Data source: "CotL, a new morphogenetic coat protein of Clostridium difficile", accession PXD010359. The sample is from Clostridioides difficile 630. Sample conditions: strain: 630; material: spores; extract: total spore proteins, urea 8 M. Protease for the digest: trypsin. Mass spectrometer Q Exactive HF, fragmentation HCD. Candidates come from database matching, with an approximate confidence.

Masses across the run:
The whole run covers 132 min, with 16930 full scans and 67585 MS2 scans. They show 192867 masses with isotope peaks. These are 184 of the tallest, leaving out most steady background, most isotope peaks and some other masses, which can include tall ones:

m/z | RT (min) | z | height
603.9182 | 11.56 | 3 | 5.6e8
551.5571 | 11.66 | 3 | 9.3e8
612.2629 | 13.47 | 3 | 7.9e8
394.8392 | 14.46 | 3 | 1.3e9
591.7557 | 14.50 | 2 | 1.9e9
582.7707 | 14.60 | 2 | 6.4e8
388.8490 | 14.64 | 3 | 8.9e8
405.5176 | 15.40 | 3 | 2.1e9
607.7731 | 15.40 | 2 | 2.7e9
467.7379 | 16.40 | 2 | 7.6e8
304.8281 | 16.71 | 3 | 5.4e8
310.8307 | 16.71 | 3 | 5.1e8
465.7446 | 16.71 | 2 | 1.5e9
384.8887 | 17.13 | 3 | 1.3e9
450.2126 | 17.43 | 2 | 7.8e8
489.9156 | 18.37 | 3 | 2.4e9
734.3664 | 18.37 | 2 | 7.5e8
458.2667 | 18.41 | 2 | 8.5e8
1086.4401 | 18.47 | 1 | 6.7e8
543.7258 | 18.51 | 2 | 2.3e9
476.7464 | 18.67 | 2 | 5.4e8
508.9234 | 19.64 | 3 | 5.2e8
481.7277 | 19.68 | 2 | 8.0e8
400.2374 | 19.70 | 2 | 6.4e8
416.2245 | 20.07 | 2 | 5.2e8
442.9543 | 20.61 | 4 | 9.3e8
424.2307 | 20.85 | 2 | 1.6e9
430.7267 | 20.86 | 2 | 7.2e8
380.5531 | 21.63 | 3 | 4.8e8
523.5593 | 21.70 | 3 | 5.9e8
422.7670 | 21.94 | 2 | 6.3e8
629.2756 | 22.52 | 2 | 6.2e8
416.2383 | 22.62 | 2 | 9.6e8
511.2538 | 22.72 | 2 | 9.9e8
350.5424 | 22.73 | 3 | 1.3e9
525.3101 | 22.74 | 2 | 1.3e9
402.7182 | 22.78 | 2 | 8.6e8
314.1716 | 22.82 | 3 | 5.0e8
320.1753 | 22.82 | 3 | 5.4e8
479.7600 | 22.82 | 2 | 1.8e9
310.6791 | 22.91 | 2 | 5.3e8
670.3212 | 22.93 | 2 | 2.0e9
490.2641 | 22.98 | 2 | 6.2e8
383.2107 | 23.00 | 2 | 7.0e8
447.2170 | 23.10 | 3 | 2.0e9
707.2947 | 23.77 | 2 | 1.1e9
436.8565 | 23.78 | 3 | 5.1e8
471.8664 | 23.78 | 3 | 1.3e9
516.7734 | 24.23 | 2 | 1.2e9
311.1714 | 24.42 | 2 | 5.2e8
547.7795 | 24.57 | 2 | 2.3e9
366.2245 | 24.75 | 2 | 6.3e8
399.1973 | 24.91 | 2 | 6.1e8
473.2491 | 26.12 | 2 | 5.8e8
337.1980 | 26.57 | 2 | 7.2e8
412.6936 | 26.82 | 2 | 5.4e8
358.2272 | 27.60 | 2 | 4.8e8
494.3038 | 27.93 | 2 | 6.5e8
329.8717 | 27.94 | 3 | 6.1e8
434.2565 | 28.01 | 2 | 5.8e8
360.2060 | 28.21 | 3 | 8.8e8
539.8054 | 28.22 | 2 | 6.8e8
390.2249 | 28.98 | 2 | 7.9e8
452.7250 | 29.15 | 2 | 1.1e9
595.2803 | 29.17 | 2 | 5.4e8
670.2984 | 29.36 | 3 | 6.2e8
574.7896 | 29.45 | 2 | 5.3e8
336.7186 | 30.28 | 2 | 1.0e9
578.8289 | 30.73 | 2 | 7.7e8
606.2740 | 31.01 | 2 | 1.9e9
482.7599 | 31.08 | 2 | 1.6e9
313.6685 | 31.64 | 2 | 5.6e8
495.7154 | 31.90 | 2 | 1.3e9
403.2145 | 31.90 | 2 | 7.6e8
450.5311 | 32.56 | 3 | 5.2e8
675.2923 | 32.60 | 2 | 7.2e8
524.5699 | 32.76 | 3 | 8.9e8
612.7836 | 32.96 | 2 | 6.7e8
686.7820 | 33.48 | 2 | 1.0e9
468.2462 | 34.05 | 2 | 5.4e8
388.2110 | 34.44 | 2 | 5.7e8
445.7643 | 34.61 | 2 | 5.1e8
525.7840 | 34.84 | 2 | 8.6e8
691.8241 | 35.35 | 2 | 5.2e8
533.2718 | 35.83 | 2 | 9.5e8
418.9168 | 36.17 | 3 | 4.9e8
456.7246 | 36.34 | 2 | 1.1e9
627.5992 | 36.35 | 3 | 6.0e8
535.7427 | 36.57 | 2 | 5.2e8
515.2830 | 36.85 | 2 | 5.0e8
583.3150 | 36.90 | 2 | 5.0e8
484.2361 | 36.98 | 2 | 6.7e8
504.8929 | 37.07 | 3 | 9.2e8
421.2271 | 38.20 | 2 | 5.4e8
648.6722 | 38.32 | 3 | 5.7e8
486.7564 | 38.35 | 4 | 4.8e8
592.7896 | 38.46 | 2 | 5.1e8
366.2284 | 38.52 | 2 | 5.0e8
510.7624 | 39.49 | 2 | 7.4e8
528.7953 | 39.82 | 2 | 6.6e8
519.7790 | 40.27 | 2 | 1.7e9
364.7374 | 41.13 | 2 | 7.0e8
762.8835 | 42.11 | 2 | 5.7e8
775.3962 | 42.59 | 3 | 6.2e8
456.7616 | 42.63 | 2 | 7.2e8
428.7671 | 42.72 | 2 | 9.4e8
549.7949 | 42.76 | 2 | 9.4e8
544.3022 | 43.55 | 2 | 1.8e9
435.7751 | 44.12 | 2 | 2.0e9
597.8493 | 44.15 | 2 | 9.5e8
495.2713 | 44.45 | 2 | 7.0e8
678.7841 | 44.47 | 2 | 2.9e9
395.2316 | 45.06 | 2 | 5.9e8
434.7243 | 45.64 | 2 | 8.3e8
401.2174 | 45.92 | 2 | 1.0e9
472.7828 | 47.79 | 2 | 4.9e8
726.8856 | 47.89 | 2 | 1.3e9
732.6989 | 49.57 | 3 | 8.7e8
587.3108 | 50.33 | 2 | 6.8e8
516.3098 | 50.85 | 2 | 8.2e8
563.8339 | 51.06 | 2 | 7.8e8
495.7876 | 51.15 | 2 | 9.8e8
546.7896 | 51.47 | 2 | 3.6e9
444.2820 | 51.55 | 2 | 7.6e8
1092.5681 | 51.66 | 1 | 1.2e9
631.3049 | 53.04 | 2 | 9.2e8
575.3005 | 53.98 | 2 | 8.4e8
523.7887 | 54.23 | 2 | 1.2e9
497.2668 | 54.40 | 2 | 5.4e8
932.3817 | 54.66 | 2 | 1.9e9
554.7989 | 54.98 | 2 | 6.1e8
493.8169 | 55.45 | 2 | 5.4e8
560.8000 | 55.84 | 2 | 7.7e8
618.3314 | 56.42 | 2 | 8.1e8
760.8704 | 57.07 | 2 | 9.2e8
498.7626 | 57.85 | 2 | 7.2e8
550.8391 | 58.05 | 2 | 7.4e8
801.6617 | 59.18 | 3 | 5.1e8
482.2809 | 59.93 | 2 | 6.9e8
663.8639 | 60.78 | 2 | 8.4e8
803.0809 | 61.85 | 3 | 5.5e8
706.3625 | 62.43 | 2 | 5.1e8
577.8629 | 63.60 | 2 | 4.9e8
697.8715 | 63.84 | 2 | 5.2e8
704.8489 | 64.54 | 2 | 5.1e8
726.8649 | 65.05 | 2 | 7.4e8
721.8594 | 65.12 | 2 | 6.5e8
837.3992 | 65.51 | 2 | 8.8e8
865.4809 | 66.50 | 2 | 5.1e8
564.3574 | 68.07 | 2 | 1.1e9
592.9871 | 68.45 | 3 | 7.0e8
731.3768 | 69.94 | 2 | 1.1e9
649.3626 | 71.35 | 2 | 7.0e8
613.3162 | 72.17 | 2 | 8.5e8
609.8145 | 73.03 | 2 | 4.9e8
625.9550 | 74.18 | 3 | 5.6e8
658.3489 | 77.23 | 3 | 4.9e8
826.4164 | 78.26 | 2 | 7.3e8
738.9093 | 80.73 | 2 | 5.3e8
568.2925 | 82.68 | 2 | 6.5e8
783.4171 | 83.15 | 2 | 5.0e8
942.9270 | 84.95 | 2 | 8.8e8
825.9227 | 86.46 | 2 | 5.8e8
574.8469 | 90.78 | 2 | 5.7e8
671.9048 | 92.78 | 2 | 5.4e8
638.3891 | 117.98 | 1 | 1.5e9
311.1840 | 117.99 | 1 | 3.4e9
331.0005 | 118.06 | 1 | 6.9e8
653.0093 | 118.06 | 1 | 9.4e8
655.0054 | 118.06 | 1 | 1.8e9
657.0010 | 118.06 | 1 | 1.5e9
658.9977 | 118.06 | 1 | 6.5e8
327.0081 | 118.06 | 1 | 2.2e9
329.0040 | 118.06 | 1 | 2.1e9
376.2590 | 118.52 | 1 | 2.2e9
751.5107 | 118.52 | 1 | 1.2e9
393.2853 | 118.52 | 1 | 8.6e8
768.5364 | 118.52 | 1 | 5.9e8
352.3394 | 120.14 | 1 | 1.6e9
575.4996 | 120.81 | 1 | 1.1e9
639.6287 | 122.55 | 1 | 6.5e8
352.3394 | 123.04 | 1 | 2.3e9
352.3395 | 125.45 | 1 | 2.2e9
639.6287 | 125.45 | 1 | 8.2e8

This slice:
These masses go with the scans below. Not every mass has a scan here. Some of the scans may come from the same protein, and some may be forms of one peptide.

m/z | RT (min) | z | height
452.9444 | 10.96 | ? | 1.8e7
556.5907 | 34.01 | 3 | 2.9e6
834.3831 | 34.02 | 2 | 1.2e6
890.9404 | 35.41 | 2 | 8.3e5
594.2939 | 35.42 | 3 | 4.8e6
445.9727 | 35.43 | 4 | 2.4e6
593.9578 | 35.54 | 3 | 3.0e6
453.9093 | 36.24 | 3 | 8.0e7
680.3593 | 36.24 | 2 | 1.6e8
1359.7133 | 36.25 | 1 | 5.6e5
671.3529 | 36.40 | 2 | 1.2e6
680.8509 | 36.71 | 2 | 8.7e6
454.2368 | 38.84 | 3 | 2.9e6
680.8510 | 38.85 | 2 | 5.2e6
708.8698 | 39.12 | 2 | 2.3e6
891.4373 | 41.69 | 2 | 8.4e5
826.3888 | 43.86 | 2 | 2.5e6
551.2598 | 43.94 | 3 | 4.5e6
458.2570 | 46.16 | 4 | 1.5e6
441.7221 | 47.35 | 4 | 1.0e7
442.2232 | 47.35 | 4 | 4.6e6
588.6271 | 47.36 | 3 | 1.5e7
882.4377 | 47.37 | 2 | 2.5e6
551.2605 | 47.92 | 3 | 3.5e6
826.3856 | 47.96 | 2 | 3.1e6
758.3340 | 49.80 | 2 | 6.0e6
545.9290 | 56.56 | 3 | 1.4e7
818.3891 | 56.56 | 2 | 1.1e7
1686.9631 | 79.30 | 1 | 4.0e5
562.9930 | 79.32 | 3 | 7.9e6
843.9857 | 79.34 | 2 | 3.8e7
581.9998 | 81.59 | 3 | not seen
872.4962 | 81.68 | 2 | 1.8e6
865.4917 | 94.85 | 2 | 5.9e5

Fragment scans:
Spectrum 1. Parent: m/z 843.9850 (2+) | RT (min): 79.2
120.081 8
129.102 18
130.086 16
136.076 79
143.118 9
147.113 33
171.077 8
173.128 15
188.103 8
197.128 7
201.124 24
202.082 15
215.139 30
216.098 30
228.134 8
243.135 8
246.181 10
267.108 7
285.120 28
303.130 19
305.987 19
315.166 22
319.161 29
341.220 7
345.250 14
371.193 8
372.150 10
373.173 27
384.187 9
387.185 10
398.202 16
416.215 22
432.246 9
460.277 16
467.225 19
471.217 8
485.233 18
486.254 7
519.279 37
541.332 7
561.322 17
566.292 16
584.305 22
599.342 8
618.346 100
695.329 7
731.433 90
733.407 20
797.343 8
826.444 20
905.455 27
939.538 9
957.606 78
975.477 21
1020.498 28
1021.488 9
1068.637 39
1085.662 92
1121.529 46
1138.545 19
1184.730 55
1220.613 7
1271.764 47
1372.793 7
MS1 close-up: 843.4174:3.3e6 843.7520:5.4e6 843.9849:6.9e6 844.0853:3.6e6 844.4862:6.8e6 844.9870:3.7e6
Fragment matches: 129.102 y1-H2O; 130.086 y1-NH3; 147.113 y1; 173.128 a2; 188.103 NT-CO internal; 201.124 b2; 202.082 SN internal; 216.098 NT internal; 228.134 VQ internal; 246.181 y2; 285.120 SNT-H2O internal; 303.130 SNT internal; 315.166 b3; 341.220 VQI internal; 345.250 y3; 373.173 GTDV internal; 387.185 IGTD internal; 398.202 b4-H2O; 416.215 b4; 460.277 y4; 485.233 b5-H2O; 561.322 y5; 584.305 b6-H2O; 618.346 y6; 731.433 y7; 826.444 b8-NH3; 957.606 y9; 1068.637 y10-NH3; 1085.662 y10; 1184.730 y11; 1271.764 y12; 1372.793 y13
Putative IDs:
1. LSNTSVQIIIGTDVVK (0.99)

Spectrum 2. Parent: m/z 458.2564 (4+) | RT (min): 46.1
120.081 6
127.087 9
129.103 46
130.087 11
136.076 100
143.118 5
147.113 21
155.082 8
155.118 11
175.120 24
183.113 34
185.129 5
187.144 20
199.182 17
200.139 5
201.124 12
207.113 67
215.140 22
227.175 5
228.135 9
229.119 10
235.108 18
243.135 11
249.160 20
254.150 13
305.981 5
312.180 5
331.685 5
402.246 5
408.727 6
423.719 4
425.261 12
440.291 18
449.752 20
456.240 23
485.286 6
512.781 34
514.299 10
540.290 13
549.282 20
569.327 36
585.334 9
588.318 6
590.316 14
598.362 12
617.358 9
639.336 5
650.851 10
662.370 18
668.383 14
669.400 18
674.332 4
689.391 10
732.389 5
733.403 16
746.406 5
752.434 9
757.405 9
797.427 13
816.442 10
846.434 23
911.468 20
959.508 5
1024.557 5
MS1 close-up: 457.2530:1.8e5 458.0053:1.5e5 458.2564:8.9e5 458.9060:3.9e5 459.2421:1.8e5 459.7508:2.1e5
Fragment matches: 129.103 y1-H2O; 130.087 y1-NH3; 147.113 y1; 215.140 a2; 243.135 b2; 423.719 y7(2+); 585.334 b5; 617.358 y5; 639.336 b6-NH3; 732.389 y6; 757.405 b7; 846.434 y7; 959.508 y8
Putative IDs:
1. LEVKDATILNDDNIKK picked at isotope +1 (0.90)

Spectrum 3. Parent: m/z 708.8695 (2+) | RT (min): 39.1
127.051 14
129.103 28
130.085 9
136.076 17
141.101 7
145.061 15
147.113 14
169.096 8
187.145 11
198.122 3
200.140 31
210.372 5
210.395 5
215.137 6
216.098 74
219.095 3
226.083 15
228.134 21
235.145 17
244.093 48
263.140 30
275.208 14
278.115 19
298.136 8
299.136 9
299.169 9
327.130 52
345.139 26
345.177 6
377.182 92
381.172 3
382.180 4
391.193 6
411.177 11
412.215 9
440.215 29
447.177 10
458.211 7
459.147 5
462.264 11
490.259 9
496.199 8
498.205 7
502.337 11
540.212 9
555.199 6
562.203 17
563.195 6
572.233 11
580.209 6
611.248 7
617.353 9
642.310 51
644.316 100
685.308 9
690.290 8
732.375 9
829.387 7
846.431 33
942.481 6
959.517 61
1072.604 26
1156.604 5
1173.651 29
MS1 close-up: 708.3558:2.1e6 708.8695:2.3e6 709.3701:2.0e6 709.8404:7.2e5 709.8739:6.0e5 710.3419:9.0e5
Fragment matches: 129.103 y1-H2O; 130.085 y1-NH3; 145.061 a1; 147.113 y1; 187.145 TI-CO internal; 200.140 LN-CO internal; 215.137 TI internal; 216.098 a2; 226.083 b2-H2O; 228.134 LN internal; 244.093 b2; 275.208 y2; 327.130 b3-H2O; 345.139 b3; 440.215 b4-H2O; 459.147 NDDN internal; 502.337 y4; 617.353 y5; 846.431 y7; 942.481 y8-NH3; 959.517 y8; 1072.604 y9; 1173.651 y10
Putative IDs:
1. (cam)-DATILNDDNIKK (0.45)
2. D(cam)ATILNDDNIKK (0.20)
3. other (0.35)
Too few site-determining ions to place the modification firmly.

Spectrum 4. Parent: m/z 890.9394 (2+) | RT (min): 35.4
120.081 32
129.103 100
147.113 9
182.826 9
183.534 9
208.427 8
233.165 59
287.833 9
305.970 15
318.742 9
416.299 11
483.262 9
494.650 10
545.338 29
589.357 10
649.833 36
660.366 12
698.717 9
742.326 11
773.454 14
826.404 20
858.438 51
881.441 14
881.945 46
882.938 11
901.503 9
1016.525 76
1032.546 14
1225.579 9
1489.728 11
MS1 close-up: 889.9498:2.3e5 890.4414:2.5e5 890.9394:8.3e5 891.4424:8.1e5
Fragment matches: 129.103 y1-H2O; 147.113 y1; 416.299 y3; 545.338 y4; 660.366 y5; 773.454 y6; 858.438 prec-CH4SO(2+); 881.441 prec-H2O(2+); 881.945 prec-H2O(2+) isotope; 901.503 y7; 1032.546 y8
Putative IDs:
1. VKDEM(ox)EMQLDELRK picked at isotope +1 (0.98)

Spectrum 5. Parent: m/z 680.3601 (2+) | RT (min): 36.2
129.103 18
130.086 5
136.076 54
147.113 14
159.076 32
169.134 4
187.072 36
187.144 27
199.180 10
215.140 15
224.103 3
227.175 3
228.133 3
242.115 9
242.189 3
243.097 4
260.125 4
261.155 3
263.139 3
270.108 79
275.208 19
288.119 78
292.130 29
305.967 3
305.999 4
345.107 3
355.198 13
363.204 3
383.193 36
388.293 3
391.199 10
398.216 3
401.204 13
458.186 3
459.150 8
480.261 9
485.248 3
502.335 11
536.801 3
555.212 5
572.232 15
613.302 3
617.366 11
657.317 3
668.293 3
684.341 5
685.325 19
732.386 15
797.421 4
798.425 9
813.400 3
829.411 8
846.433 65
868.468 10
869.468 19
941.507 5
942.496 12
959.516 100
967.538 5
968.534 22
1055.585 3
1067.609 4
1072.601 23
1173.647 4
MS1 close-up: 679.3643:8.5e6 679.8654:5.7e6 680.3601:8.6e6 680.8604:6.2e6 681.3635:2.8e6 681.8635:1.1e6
Fragment matches: 129.103 y1-H2O; 130.086 y1-NH3; 147.113 y1; 159.076 a2; 187.072 b2; 187.144 TI-CO internal; 199.180 IL-CO internal; 215.140 TI internal; 227.175 IL internal; 228.133 LN internal; 260.125 a3; 270.108 b3-H2O; 275.208 y2; 288.119 b3; 345.107 NDD internal; 383.193 b4-H2O; 388.293 y3; 401.204 b4; 458.186 LNDD internal; 459.150 NDDN internal; 480.261 y8(2+); 502.335 y4; 536.801 y9(2+); 617.366 y5; 732.386 y6; 829.411 y7-NH3; 846.433 y7; 941.507 y8-H2O; 942.496 y8-NH3; 959.516 y8; 1072.601 y9; 1173.647 y10
Putative IDs:
1. DATILNDDNIKK (0.99)
Likely co-fragmented peptide: GAYVVAIAQSHNK (2+, m/z 679.36): 261.155 y2; 292.130 b3; 391.199 b4; 398.216 y3; 485.248 y4; 613.302 y5; 684.341 y6; 868.468 y8; 967.538 y9

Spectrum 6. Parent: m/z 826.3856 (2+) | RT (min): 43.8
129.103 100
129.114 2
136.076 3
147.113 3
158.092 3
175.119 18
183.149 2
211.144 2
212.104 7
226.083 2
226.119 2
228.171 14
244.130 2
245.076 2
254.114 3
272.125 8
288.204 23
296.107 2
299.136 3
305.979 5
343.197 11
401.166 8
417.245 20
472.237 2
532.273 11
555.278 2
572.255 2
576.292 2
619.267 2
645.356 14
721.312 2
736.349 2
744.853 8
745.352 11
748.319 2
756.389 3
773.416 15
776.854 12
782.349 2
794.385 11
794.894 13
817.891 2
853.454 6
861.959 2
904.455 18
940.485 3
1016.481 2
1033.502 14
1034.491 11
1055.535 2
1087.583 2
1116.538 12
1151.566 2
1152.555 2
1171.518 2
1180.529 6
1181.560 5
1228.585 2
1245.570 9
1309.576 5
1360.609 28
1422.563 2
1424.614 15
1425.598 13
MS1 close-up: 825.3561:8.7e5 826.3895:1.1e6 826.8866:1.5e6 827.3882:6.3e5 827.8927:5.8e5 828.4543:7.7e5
Fragment matches: 129.114 R immonium; 158.092 y1-NH3; 175.119 y1; 211.144 b2-NH3; 228.171 b2; 244.130 KD internal; 245.076 DE internal; 288.204 y2; 343.197 b3; 417.245 y3; 472.237 b4; 532.273 y4; 555.278 b5-CH4SO; 645.356 y5; 744.853 y12-CH4SO(2+); 745.352 y12-CH4SO(2+) isotope; 748.319 b6; 756.389 y6-NH3; 773.416 y6; 776.854 y12(2+); 794.385 prec-CH4SO(2+); 904.455 y7; 1016.481 y8-NH3; 1033.502 y8; 1116.538 y9-CH4SO; 1180.529 y9; 1245.570 y10-CH4SO; 1309.576 y10; 1360.609 y11-CH4SO; 1424.614 y11
Putative IDs:
1. VKDEM(ox)EMQLDELR (0.99)

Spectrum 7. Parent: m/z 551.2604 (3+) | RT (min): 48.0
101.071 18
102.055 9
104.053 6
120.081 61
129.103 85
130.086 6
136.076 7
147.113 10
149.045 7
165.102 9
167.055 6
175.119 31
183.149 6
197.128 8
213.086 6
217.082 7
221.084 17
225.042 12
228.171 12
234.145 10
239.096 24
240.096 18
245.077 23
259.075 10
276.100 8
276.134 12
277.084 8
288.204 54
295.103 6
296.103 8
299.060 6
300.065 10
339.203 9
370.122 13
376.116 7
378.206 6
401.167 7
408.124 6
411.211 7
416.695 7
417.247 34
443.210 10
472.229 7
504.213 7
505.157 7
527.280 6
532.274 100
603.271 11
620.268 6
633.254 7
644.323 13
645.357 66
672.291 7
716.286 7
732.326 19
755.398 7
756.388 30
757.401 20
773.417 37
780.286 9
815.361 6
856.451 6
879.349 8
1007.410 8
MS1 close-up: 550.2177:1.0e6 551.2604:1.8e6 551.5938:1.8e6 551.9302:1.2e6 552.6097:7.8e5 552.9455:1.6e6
Same neutral mass as scan 6, in a different charge state, but 4 min later. A modification may sit on another residue here, which would move the fragments between the two sites. Shared peaks include scan 6's b2, y1, y2, y3, y4, y5 and y6.
Fragment matches: 101.071 Q immonium; 102.055 E immonium; 104.053 M immonium; 175.119 y1; 217.082 DE-CO internal; 228.171 b2; 245.077 DE internal; 259.075 EM(ox)-H2O internal; 276.100 M(ox)Q internal; 277.084 EM(ox) internal; 288.204 y2; 376.116 DEM internal; 378.206 y6-H2O(2+); 408.124 MEM(ox) internal; 417.247 y3; 504.213 b8(2+); 532.274 y4; 645.357 y5; 732.326 b6; 756.388 y6-NH3; 773.417 y6; 815.361 b7-CH4SO; 856.451 y7-CH4SO; 1007.410 b8
Putative IDs:
1. VKDEMEM(ox)QLDELR (0.98)

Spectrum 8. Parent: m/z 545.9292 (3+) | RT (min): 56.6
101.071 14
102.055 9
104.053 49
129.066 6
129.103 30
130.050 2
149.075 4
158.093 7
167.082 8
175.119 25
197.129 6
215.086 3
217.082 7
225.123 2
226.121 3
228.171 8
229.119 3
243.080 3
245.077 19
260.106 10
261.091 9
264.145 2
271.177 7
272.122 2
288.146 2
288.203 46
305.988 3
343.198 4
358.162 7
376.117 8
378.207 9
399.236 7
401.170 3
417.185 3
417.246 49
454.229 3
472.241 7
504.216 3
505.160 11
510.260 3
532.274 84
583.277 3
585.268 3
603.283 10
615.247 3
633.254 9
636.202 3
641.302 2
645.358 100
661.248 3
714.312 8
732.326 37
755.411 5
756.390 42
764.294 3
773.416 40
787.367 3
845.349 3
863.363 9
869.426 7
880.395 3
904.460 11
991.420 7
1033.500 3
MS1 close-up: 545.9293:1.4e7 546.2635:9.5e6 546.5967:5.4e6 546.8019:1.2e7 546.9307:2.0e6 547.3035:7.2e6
Against scan 6, this peptide measures about 15.99 Da lighter. Recurring here: that scan's y1, y2, y3, y4, y5, y6, y7 and y8. Shifted by that mass: scan 6's b6 to 732.326.
Fragment matches: 101.071 Q immonium; 102.055 E immonium; 104.053 M immonium; 158.093 y1-NH3; 175.119 y1; 217.082 DE-CO internal; 228.171 b2; 229.119 LD internal; 243.080 EM-H2O internal; 245.077 DE internal; 260.106 MQ internal; 261.091 EM internal; 271.177 y2-NH3; 288.203 y2; 343.198 b3; 358.162 LDE internal; 376.117 DEM internal; 378.207 y6-H2O(2+); 399.236 y3-H2O; 417.246 y3; 454.229 b4-H2O; 472.241 b4; 504.216 KDEM internal; 505.160 DEME internal; 532.274 y4; 585.268 b5-H2O; 603.283 b5; 645.358 y5; 714.312 b6-H2O; 732.326 b6; 755.411 y6-H2O; 756.390 y6-NH3; 773.416 y6; 845.349 b7-H2O; 863.363 b7; 904.460 y7; 991.420 b8; 1033.500 y8
Putative IDs:
1. VKDEMEMQLDELR (0.98)

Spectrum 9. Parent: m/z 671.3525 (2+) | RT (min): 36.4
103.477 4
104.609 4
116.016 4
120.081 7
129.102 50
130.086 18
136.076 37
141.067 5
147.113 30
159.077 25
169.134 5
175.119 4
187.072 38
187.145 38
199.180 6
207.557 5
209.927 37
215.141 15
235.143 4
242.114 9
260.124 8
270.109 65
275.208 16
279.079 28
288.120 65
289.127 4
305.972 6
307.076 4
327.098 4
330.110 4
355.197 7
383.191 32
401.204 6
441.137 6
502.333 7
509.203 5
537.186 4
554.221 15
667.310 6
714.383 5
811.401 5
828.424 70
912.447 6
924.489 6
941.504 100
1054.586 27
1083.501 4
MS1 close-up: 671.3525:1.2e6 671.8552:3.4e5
Fragment matches: 129.102 y1-H2O; 130.086 y1-NH3; 147.113 y1; 159.077 a2; 187.072 b2; 187.145 TI-CO internal; 215.141 TI internal; 260.124 a3; 270.109 b3-H2O; 275.208 y2; 288.120 b3; 383.191 b4-H2O; 401.204 b4; 441.137 ND(-h2o)DN internal; 502.333 y4; 714.383 y6; 811.401 y7-NH3; 828.424 y7; 924.489 y8-NH3; 941.504 y8; 1054.586 y9
Putative IDs:
1. DATILND(-h2o)DNIKK (0.45)
2. DATILNDD(-h2o)NIKK (0.45)
Too few site-determining ions to place the modification firmly.

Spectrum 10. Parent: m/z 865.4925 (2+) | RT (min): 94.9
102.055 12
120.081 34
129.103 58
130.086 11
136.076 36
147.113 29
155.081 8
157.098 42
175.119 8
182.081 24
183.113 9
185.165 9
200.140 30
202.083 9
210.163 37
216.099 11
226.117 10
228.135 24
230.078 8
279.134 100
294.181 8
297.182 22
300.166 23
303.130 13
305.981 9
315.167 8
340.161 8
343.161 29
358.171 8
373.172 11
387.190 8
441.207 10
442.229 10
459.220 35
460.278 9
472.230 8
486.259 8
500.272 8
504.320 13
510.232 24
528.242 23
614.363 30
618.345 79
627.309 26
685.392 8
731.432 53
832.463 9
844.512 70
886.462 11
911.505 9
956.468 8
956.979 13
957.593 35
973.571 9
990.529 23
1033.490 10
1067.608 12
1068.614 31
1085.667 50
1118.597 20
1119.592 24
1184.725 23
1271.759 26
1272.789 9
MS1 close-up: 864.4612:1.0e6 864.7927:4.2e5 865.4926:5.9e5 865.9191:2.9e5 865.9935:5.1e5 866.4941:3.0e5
Against scan 1, this peptide measures about 43.01 Da heavier. Recurring here: that scan's y1, y4, y6, y7, y9, y10, y11 and y12. Shifted by that mass: that scan's b4 to 459.220.
Fragment matches: 129.103 a1; 130.086 y1-NH3; 147.113 y1; 157.098 b1; 200.140 VQ-CO internal; 202.083 SN internal; 216.099 NT internal; 226.117 b2-H2O; 228.135 VQ internal; 303.130 SNT internal; 315.167 SVQ internal; 340.161 b3-H2O; 358.171 b3; 373.172 GTDV internal; 387.190 IGTD internal; 441.207 b4-H2O; 459.220 b4; 460.278 y4; 528.242 b5-H2O; 618.345 y6; 627.309 b6-H2O; 731.432 y7; 844.512 y8; 886.462 b8; 957.593 y9; 1068.614 y10-NH3; 1085.667 y10; 1184.725 y11; 1271.759 y12
Putative IDs:
1. (carb)-LSNTSVQIIIGTDVVK (0.90)

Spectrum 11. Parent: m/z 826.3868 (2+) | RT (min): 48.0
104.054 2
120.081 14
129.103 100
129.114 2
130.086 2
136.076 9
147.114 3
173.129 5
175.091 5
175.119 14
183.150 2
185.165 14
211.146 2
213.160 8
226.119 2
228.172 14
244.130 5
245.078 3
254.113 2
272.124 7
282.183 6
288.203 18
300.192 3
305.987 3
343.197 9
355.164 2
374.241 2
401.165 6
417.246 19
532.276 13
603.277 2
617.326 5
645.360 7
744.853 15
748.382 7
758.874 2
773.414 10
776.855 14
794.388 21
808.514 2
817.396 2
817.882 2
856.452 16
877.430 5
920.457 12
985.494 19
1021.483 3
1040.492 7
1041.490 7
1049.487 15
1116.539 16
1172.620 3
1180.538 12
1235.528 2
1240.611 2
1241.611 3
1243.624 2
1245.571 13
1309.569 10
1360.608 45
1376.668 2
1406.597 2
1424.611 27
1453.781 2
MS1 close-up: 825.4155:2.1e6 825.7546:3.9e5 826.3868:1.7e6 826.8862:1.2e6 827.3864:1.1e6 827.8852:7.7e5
The same neutral mass as scan 7, at another charge and at about the same time. Recurring here: scan 7's b2, y1, y2, y3, y4, y5 and y6.
Fragment matches: 104.054 M immonium; 129.114 R immonium; 175.119 y1; 211.146 b2-NH3; 228.172 b2; 288.203 y2; 343.197 b3; 417.246 y3; 532.276 y4; 603.277 b5; 645.360 y5; 744.853 y12-CH4SO(2+); 773.414 y6; 776.855 y12(2+); 794.388 prec-CH4SO(2+); 817.396 prec-H2O(2+); 817.882 prec-NH3(2+); 856.452 y7-CH4SO; 920.457 y7; 985.494 y8-CH4SO; 1049.487 y8; 1116.539 y9-CH4SO; 1180.538 y9; 1235.528 b10; 1309.569 y10; 1360.608 y11-CH4SO; 1406.597 y11-H2O; 1424.611 y11
Putative IDs:
1. VKDEMEM(ox)QLDELR (0.99)

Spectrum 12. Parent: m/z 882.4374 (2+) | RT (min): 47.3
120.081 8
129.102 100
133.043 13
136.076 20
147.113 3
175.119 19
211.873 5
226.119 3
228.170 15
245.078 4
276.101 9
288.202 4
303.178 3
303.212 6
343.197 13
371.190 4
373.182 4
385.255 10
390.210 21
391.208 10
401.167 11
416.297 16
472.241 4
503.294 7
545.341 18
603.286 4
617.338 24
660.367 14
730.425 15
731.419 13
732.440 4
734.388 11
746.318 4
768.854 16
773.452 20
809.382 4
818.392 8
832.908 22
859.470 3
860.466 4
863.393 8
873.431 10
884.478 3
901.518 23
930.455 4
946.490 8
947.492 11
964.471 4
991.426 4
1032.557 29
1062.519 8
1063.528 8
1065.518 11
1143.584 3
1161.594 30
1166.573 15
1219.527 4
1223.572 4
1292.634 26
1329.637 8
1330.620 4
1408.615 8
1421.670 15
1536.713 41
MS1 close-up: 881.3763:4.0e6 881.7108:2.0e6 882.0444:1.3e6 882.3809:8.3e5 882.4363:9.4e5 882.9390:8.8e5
Against scan 8, the neutral mass is about 128.09 Da heavier. The peaks in common include that scan's b2, b3, b4, b5 and b8. Shifted by that mass: that scan's y1 to 303.212 (y2 here), y2 to 416.297 (y3 here), y3 to 545.341 (y4 here), y4 to 660.367 (y5 here), y5 to 773.452 (y6 here).
Fragment matches: 129.102 y1-H2O; 147.113 y1; 228.170 b2; 245.078 DE internal; 303.212 y2; 343.197 b3; 416.297 y3; 472.241 b4; 545.341 y4; 603.286 b5; 660.367 y5; 768.854 y12(2+); 773.452 y6; 809.382 b13(2+); 832.908 y13(2+); 873.431 prec-H2O(2+); 884.478 y7-NH3; 901.518 y7; 991.426 b8; 1032.557 y8; 1143.584 y9-H2O; 1161.594 y9; 1219.527 b10; 1292.634 y10; 1421.670 y11; 1536.713 y12
Putative IDs:
1. VKDEMEMQLDELRK (0.99)

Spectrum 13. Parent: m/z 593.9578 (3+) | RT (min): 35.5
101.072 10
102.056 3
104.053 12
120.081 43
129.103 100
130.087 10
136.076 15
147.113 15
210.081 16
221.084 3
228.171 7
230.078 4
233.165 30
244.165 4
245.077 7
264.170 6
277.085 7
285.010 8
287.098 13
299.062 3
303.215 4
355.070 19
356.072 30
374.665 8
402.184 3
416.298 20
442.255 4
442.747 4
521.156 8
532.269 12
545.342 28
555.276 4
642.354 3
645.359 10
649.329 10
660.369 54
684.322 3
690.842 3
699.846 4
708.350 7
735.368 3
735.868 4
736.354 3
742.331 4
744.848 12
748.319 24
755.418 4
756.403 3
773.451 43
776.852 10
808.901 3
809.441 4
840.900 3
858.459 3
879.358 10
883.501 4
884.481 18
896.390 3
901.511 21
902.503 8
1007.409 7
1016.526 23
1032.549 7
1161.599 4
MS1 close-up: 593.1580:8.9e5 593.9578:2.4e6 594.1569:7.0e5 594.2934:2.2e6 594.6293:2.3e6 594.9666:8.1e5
Against scan 12, the neutral mass is about 15.99 Da heavier. Recurring here: scan 12's y2, y3, y4, y5, y6, y7, y8 and y9. Moved by the same mass, divided by the ion's charge: scan 12's b8 to 1007.409, y12(2+) to 776.852, y13(2+) to 840.900.
Fragment matches: 101.072 Q immonium; 102.056 E immonium; 104.053 M immonium; 129.103 y1-H2O; 130.087 y1-NH3; 147.113 y1; 228.171 b2; 245.077 DE internal; 264.170 y4-H2O(2+); 277.085 EM(ox) internal; 303.215 y2; 374.665 b6(2+); 416.298 y3; 442.255 y7-H2O(2+); 442.747 y7-NH3(2+); 521.156 DEM(ox)E internal; 545.342 y4; 555.276 b5-CH4SO; 642.354 y5-H2O; 660.369 y5; 684.322 b6-CH4SO; 748.319 b6; 773.451 y6; 776.852 y12(2+); 808.901 y13-CH4SO(2+); 840.900 y13(2+); 879.358 b7; 883.501 y7-H2O; 884.481 y7-NH3; 901.511 y7; 1007.409 b8; 1032.549 y8; 1161.599 y9
Putative IDs:
1. VKDEM(ox)EMQLDELRK (0.99)

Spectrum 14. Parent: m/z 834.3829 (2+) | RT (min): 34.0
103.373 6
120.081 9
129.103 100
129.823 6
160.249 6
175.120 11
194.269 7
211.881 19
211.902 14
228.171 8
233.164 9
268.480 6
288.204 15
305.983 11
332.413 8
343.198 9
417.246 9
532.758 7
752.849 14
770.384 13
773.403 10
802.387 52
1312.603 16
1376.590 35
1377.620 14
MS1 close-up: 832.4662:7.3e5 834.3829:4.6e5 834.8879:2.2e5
Compared with scan 7, this peptide measures about 15.99 Da heavier. Shared peaks include scan 7's b2, y1, y2 and y3.
Fragment matches: 175.120 y1; 228.171 b2; 288.204 y2; 343.198 b3; 417.246 y3; 802.387 prec-CH4SO(2+)
Putative IDs:
1. VKDEM(ox)EM(ox)QLDELR (0.98)

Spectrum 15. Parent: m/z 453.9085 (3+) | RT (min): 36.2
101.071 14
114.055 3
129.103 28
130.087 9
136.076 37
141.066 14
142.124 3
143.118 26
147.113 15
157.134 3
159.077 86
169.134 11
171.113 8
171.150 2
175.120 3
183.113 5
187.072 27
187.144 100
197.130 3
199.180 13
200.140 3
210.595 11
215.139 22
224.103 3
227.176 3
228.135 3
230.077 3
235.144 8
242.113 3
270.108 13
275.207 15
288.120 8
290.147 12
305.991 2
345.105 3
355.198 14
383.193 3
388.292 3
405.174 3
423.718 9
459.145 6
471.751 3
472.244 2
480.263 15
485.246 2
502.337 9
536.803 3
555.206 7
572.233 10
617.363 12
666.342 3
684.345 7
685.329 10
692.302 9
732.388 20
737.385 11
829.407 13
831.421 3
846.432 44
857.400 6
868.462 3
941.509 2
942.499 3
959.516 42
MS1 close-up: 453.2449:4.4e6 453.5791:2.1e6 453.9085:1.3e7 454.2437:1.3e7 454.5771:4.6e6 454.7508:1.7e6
Same neutral mass as scan 5, at another charge and at about the same time. Recurring here: scan 5's y3, y4, y5, y6, y7, y8, y8(2+) and y9(2+).
Fragment matches: 129.103 y1-H2O; 130.087 y1-NH3; 147.113 y1; 159.077 a2; 187.072 b2; 187.144 TI-CO internal; 197.130 TI-H2O internal; 199.180 IL-CO internal; 200.140 LN-CO internal; 215.139 TI internal; 227.176 IL internal; 228.135 LN internal; 230.077 ND internal; 270.108 b3-H2O; 275.207 y2; 288.120 b3; 345.105 NDD internal; 383.193 b4-H2O; 388.292 y3; 423.718 y7(2+); 459.145 NDDN internal; 471.751 y8-NH3(2+); 480.263 y8(2+); 502.337 y4; 536.803 y9(2+); 617.363 y5; 732.388 y6; 829.407 y7-NH3; 846.432 y7; 941.509 y8-H2O; 959.516 y8
Putative IDs:
1. DATILNDDNIKK (0.99)

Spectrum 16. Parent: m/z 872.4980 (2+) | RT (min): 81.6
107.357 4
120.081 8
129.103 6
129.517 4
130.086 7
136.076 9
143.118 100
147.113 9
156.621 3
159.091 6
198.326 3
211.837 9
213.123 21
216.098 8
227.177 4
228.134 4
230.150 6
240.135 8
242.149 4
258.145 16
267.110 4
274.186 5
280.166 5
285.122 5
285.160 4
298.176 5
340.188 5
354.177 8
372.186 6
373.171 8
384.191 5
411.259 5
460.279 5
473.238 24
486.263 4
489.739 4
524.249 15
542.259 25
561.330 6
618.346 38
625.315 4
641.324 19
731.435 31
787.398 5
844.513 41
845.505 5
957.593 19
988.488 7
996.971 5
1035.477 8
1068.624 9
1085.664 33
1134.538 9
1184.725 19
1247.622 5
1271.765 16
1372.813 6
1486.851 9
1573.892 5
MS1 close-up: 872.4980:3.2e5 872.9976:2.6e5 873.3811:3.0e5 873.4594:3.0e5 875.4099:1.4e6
Relative to scan 1, the neutral mass is about 57.03 Da heavier. Recurring here: that scan's y5, y6, y7, y9, y10, y11, y12 and y13. Shifted by that mass: scan 1's b2 to 258.145, b3 to 372.186, b4 to 473.238.
Fragment matches: 129.103 y1-H2O; 130.086 y1-NH3; 143.118 a1; 147.113 y1; 216.098 NT internal; 227.177 II internal; 228.134 VQ internal; 230.150 a2; 240.135 b2-H2O; 242.149 QI internal; 258.145 b2; 354.177 b3-H2O; 372.186 b3; 373.171 GTDV internal; 460.279 y4; 473.238 b4; 542.259 b5-H2O; 561.330 y5; 618.346 y6; 641.324 b6-H2O; 731.435 y7; 787.398 b7; 844.513 y8; 957.593 y9; 1068.624 y10-NH3; 1085.664 y10; 1184.725 y11; 1271.765 y12; 1372.813 y13; 1486.851 y14; 1573.892 y15
Putative IDs:
1. (cam)-LSNTSVQIIIGTDVVK (0.85)
2. other (0.15)

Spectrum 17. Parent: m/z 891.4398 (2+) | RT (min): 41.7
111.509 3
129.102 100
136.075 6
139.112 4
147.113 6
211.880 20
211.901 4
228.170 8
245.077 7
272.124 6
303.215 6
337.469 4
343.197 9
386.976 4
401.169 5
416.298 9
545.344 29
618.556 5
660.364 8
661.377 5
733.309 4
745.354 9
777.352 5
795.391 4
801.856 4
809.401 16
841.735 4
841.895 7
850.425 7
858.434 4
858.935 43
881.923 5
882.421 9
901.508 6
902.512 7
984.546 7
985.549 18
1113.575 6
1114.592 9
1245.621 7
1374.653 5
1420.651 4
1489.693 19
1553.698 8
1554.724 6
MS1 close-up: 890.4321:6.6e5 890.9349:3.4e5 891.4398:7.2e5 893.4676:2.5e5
Fragment matches: 129.102 y1-H2O; 147.113 y1; 228.170 b2; 303.215 y2; 343.197 b3; 416.298 y3; 545.344 y4; 660.364 y5; 858.434 prec-CH4SO(2+); 858.935 prec-CH4SO(2+) isotope; 881.923 prec-NH3(2+); 882.421 prec-NH3(2+) isotope; 901.508 y7; 902.512 y7 isotope; 1420.651 y11-NH3
Putative IDs:
1. VKDEM(ox)EMQLDELRK picked at isotope +2 (0.50)
2. VKDEMEM(ox)QLDELRK picked at isotope +2 (0.45)
Too few site-determining ions to place the modification firmly.

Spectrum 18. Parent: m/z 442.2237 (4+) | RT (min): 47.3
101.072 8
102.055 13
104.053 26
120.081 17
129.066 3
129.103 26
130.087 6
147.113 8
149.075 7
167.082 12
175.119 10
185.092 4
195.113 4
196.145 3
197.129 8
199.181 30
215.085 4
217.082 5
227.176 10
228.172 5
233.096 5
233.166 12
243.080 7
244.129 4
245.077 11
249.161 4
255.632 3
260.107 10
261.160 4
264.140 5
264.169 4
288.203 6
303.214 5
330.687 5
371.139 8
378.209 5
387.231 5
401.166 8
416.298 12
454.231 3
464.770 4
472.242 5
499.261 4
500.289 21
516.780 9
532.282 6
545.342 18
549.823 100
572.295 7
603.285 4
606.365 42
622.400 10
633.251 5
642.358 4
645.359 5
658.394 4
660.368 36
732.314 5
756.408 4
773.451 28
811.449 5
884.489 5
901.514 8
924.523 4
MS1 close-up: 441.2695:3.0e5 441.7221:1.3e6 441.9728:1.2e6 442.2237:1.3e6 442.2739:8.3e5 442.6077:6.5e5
Fragment matches: 101.072 Q immonium; 102.055 E immonium; 104.053 M immonium; 129.103 y1-H2O; 130.087 y1-NH3; 147.113 y1; 228.172 b2; 264.169 y4-H2O(2+); 303.214 y2; 330.687 y5(2+); 387.231 y6(2+); 416.298 y3; 454.231 b4-H2O; 472.242 b4; 516.780 y8(2+); 545.342 y4; 572.295 y9-H2O(2+); 603.285 b5; 642.358 y5-H2O; 660.368 y5; 732.314 b6; 773.451 y6; 884.489 y7-NH3; 901.514 y7
Putative IDs:
1. VKDEMEMQLDELRK picked at isotope +2 (0.99)

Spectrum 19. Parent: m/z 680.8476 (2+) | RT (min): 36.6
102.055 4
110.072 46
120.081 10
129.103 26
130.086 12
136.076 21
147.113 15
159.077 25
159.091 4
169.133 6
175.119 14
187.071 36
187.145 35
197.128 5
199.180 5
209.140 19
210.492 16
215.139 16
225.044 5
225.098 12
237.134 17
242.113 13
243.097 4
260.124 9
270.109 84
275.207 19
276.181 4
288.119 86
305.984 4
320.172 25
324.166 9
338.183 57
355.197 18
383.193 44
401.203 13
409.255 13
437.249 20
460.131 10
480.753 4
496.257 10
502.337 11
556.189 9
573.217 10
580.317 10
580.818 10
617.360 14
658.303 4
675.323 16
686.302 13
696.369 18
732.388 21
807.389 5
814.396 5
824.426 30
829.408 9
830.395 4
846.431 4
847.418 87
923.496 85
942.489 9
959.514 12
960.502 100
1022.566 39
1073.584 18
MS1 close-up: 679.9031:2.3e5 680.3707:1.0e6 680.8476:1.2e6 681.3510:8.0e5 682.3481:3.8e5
Relative to scan 5, the neutral mass is about 0.98 Da heavier. The peaks in common include scan 5's b2, b3, b4, y1, y2, y4, y5 and y6. Shifted by that mass, divided by the ion's charge: scan 5's y7 to 847.418, y8 to 960.502, y8(2+) to 480.753, y9 to 1073.584.
Fragment matches: 129.103 y1-H2O; 130.086 y1-NH3; 147.113 y1; 159.077 a2; 187.071 b2; 187.145 TI-CO internal; 197.128 TI-H2O internal; 215.139 TI internal; 260.124 a3; 270.109 b3-H2O; 275.207 y2; 288.119 b3; 383.193 b4-H2O; 401.203 b4; 460.131 N(deam)DDN internal; 480.753 y8(2+); 502.337 y4; 617.360 y5; 732.388 y6; 829.408 y7-H2O; 830.395 y7-NH3; 847.418 y7; 942.489 y8-H2O; 960.502 y8; 1073.584 y9
Putative IDs:
1. DATILN(deam)DDNIKK (0.99)

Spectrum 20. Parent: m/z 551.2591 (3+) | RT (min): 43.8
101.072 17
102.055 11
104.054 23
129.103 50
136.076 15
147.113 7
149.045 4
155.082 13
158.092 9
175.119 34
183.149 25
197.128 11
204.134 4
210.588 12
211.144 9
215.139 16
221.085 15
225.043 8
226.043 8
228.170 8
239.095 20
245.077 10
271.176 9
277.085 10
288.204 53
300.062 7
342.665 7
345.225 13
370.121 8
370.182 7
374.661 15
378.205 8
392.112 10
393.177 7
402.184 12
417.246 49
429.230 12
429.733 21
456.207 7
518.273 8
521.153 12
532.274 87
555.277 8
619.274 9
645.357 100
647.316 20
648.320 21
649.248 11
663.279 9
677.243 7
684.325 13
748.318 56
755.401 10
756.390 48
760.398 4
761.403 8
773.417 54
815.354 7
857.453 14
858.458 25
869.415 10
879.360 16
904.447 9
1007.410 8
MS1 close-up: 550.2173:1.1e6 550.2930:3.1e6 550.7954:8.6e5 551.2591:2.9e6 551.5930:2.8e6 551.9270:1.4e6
Same neutral mass as scan 6, in a different charge state and at about the same time. Recurring here: that scan's b6, y1, y2, y3, y4, y5, y6 and y7.
Fragment matches: 101.072 Q immonium; 102.055 E immonium; 104.054 M immonium; 158.092 y1-NH3; 175.119 y1; 211.144 b2-NH3; 228.170 b2; 245.077 DE internal; 271.176 y2-NH3; 277.085 EM(ox) internal; 288.204 y2; 374.661 b6(2+); 378.205 y6-H2O(2+); 392.112 DEM(ox) internal; 417.246 y3; 521.153 DEM(ox)E internal; 532.274 y4; 555.277 b5-CH4SO; 619.274 b5; 645.357 y5; 684.325 b6-CH4SO; 748.318 b6; 755.401 y6-H2O; 756.390 y6-NH3; 773.417 y6; 879.360 b7; 904.447 y7; 1007.410 b8
Putative IDs:
1. VKDEM(ox)EMQLDELR (0.98)

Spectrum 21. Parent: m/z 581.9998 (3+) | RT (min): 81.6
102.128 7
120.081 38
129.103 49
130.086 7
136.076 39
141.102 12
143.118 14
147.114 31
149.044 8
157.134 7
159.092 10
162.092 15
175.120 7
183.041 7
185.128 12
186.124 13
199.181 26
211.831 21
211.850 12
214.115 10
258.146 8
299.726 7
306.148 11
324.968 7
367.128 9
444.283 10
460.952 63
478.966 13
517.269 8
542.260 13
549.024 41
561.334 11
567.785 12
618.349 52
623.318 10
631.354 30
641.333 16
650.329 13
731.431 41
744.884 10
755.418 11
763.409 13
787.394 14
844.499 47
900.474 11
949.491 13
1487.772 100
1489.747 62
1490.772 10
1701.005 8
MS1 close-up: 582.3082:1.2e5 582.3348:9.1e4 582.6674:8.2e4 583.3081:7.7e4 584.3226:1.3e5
Fragment matches: 129.103 y1-H2O; 130.086 y1-NH3; 143.118 a1; 147.114 y1; 258.146 b2; 542.260 b5-H2O; 561.334 y5; 618.349 y6; 641.333 b6-H2O; 731.431 y7; 787.394 b7; 900.474 b8
Putative IDs:
1. (cam)-LSNTSVQIIIGTDVVK (0.35)
2. other (0.65)

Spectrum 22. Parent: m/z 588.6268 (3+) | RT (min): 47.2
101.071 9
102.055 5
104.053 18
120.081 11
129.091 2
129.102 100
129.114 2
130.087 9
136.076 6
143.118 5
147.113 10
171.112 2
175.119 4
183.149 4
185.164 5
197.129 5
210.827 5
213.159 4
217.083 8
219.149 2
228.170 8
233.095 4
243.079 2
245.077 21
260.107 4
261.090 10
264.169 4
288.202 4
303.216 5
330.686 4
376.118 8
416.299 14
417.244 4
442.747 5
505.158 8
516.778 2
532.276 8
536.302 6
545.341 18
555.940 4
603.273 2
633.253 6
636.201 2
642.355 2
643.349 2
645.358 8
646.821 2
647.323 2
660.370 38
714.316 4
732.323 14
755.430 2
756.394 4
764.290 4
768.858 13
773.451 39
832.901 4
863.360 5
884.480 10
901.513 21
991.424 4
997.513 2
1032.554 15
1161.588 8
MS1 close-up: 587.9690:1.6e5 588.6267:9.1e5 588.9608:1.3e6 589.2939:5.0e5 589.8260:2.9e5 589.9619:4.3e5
Same neutral mass as scan 12, at another charge and at about the same time. The peaks in common include that scan's y4, y5, y6, y7, y8, y9, y12(2+) and y13(2+).
Fragment matches: 101.071 Q immonium; 102.055 E immonium; 104.053 M immonium; 129.102 y1-H2O; 129.114 R immonium; 130.087 y1-NH3; 147.113 y1; 217.083 DE-CO internal; 228.170 b2; 233.095 EM-CO internal; 243.079 EM-H2O internal; 245.077 DE internal; 260.107 MQ internal; 261.090 EM internal; 264.169 y4-H2O(2+); 303.216 y2; 330.686 y5(2+); 376.118 DEM internal; 416.299 y3; 442.747 y7-NH3(2+); 505.158 DEME internal; 516.778 y8(2+); 545.341 y4; 603.273 b5; 642.355 y5-H2O; 643.349 y5-NH3; 646.821 y10(2+); 647.323 y10(2+) isotope; 660.370 y5; 714.316 b6-H2O; 732.323 b6; 755.430 y6-H2O; 768.858 y12(2+); 773.451 y6; 832.901 y13(2+); 863.360 b7; 884.480 y7-NH3; 901.513 y7; 991.424 b8; 1032.554 y8; 1161.588 y9
Putative IDs:
1. VKDEMEMQLDELRK (0.99)

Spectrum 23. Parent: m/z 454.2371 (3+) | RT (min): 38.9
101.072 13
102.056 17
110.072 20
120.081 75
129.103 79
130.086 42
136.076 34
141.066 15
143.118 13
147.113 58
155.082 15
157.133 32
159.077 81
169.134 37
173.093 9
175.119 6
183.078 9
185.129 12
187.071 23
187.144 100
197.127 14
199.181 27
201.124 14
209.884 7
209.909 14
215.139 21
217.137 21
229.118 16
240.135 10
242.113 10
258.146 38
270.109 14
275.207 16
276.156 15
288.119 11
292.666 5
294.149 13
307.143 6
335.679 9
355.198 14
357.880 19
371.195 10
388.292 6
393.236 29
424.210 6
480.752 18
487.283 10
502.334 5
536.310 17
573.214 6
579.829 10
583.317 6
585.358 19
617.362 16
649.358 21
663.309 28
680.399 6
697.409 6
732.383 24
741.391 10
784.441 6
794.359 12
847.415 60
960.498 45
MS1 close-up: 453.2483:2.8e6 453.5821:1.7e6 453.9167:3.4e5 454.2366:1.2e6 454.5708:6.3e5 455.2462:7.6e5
The same neutral mass as scan 19, in a different charge state, but 2 min later. Shared peaks include that scan's y1, y2, y4, y5, y6, y7, y8 and y8(2+).
Fragment matches: 129.103 y1-H2O; 130.086 y1-NH3; 147.113 y1; 159.077 a2; 187.071 b2; 270.109 b3-H2O; 275.207 y2; 288.119 b3; 388.292 y3; 424.210 y7(2+); 480.752 y8(2+); 502.334 y4; 617.362 y5; 732.383 y6; 847.415 y7; 960.498 y8
Putative IDs:
1. DATILN(deam)DDNIKK (0.99)

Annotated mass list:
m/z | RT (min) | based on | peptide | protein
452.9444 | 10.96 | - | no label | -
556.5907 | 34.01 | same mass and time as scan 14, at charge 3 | VKDEM(ox)EM(ox)QLDELR | PTS system, glucose-like IIBC component (Q184S5)
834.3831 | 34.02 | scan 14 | VKDEM(ox)EM(ox)QLDELR | PTS system, glucose-like IIBC component (Q184S5)
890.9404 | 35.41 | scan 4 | VKDEM(ox)EMQLDELRK picked at isotope +1 | PTS system, glucose-like IIBC component (Q184S5)
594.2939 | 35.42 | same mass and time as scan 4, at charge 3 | VKDEM(ox)EMQLDELRK picked at isotope +1 | PTS system, glucose-like IIBC component (Q184S5)
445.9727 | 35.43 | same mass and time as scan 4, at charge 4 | VKDEM(ox)EMQLDELRK picked at isotope +1 | PTS system, glucose-like IIBC component (Q184S5)
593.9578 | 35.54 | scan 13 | VKDEM(ox)EMQLDELRK | PTS system, glucose-like IIBC component (Q184S5)
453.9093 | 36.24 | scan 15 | DATILNDDNIKK | PTS system, glucose-like IIBC component (Q184S5)
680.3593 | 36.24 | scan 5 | DATILNDDNIKK | PTS system, glucose-like IIBC component (Q184S5)
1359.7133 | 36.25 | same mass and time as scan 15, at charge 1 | DATILNDDNIKK | PTS system, glucose-like IIBC component (Q184S5)
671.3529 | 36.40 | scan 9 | DATILND(-h2o)DNIKK (site uncertain) | PTS system, glucose-like IIBC component (Q184S5)
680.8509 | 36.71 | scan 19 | DATILN(deam)DDNIKK | PTS system, glucose-like IIBC component (Q184S5)
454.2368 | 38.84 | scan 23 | DATILN(deam)DDNIKK | PTS system, glucose-like IIBC component (Q184S5)
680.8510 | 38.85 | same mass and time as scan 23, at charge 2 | DATILN(deam)DDNIKK | PTS system, glucose-like IIBC component (Q184S5)
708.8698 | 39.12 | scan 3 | (cam)-DATILNDDNIKK (only a guess) | PTS system, glucose-like IIBC component (Q184S5), if the peptide is right
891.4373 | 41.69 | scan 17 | VKDEM(ox)EMQLDELRK picked at isotope +2 (site uncertain) | PTS system, glucose-like IIBC component (Q184S5)
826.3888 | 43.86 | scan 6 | VKDEM(ox)EMQLDELR | PTS system, glucose-like IIBC component (Q184S5)
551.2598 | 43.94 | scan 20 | VKDEM(ox)EMQLDELR | PTS system, glucose-like IIBC component (Q184S5)
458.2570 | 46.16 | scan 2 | LEVKDATILNDDNIKK picked at isotope +1 | PTS system, glucose-like IIBC component (Q184S5)
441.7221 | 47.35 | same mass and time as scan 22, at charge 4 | VKDEMEMQLDELRK | PTS system, glucose-like IIBC component (Q184S5)
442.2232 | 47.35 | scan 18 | VKDEMEMQLDELRK picked at isotope +2 | PTS system, glucose-like IIBC component (Q184S5)
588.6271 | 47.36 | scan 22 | VKDEMEMQLDELRK | PTS system, glucose-like IIBC component (Q184S5)
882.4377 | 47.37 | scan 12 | VKDEMEMQLDELRK | PTS system, glucose-like IIBC component (Q184S5)
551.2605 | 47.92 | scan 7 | VKDEMEM(ox)QLDELR | PTS system, glucose-like IIBC component (Q184S5)
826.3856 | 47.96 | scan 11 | VKDEMEM(ox)QLDELR | PTS system, glucose-like IIBC component (Q184S5)
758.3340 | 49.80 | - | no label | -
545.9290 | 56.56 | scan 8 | VKDEMEMQLDELR | PTS system, glucose-like IIBC component (Q184S5)
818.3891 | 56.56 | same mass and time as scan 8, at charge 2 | VKDEMEMQLDELR | PTS system, glucose-like IIBC component (Q184S5)
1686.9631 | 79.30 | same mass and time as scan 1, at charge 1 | LSNTSVQIIIGTDVVK | PTS system, glucose-like IIBC component (Q184S5)
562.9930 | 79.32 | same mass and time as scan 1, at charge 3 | LSNTSVQIIIGTDVVK | PTS system, glucose-like IIBC component (Q184S5)
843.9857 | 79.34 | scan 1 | LSNTSVQIIIGTDVVK | PTS system, glucose-like IIBC component (Q184S5)
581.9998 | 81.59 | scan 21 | (cam)-LSNTSVQIIIGTDVVK (only a guess) | PTS system, glucose-like IIBC component (Q184S5), if the peptide is right
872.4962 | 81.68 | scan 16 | (cam)-LSNTSVQIIIGTDVVK | PTS system, glucose-like IIBC component (Q184S5)
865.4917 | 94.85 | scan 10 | (carb)-LSNTSVQIIIGTDVVK | PTS system, glucose-like IIBC component (Q184S5)

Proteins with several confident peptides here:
- Scans 1, 2, 4, 5, 6, 7, 8, 9, 10, 11, 12, 13, 14, 15, 16, 17, 18, 19, 20, 22 and 23: 5 peptides of PTS system, glucose-like IIBC component (CD630_30890, Q184S5). These scans cover residues 418-433 and 442-471 of its 475 residues. Scans 3 and 21 may belong here too.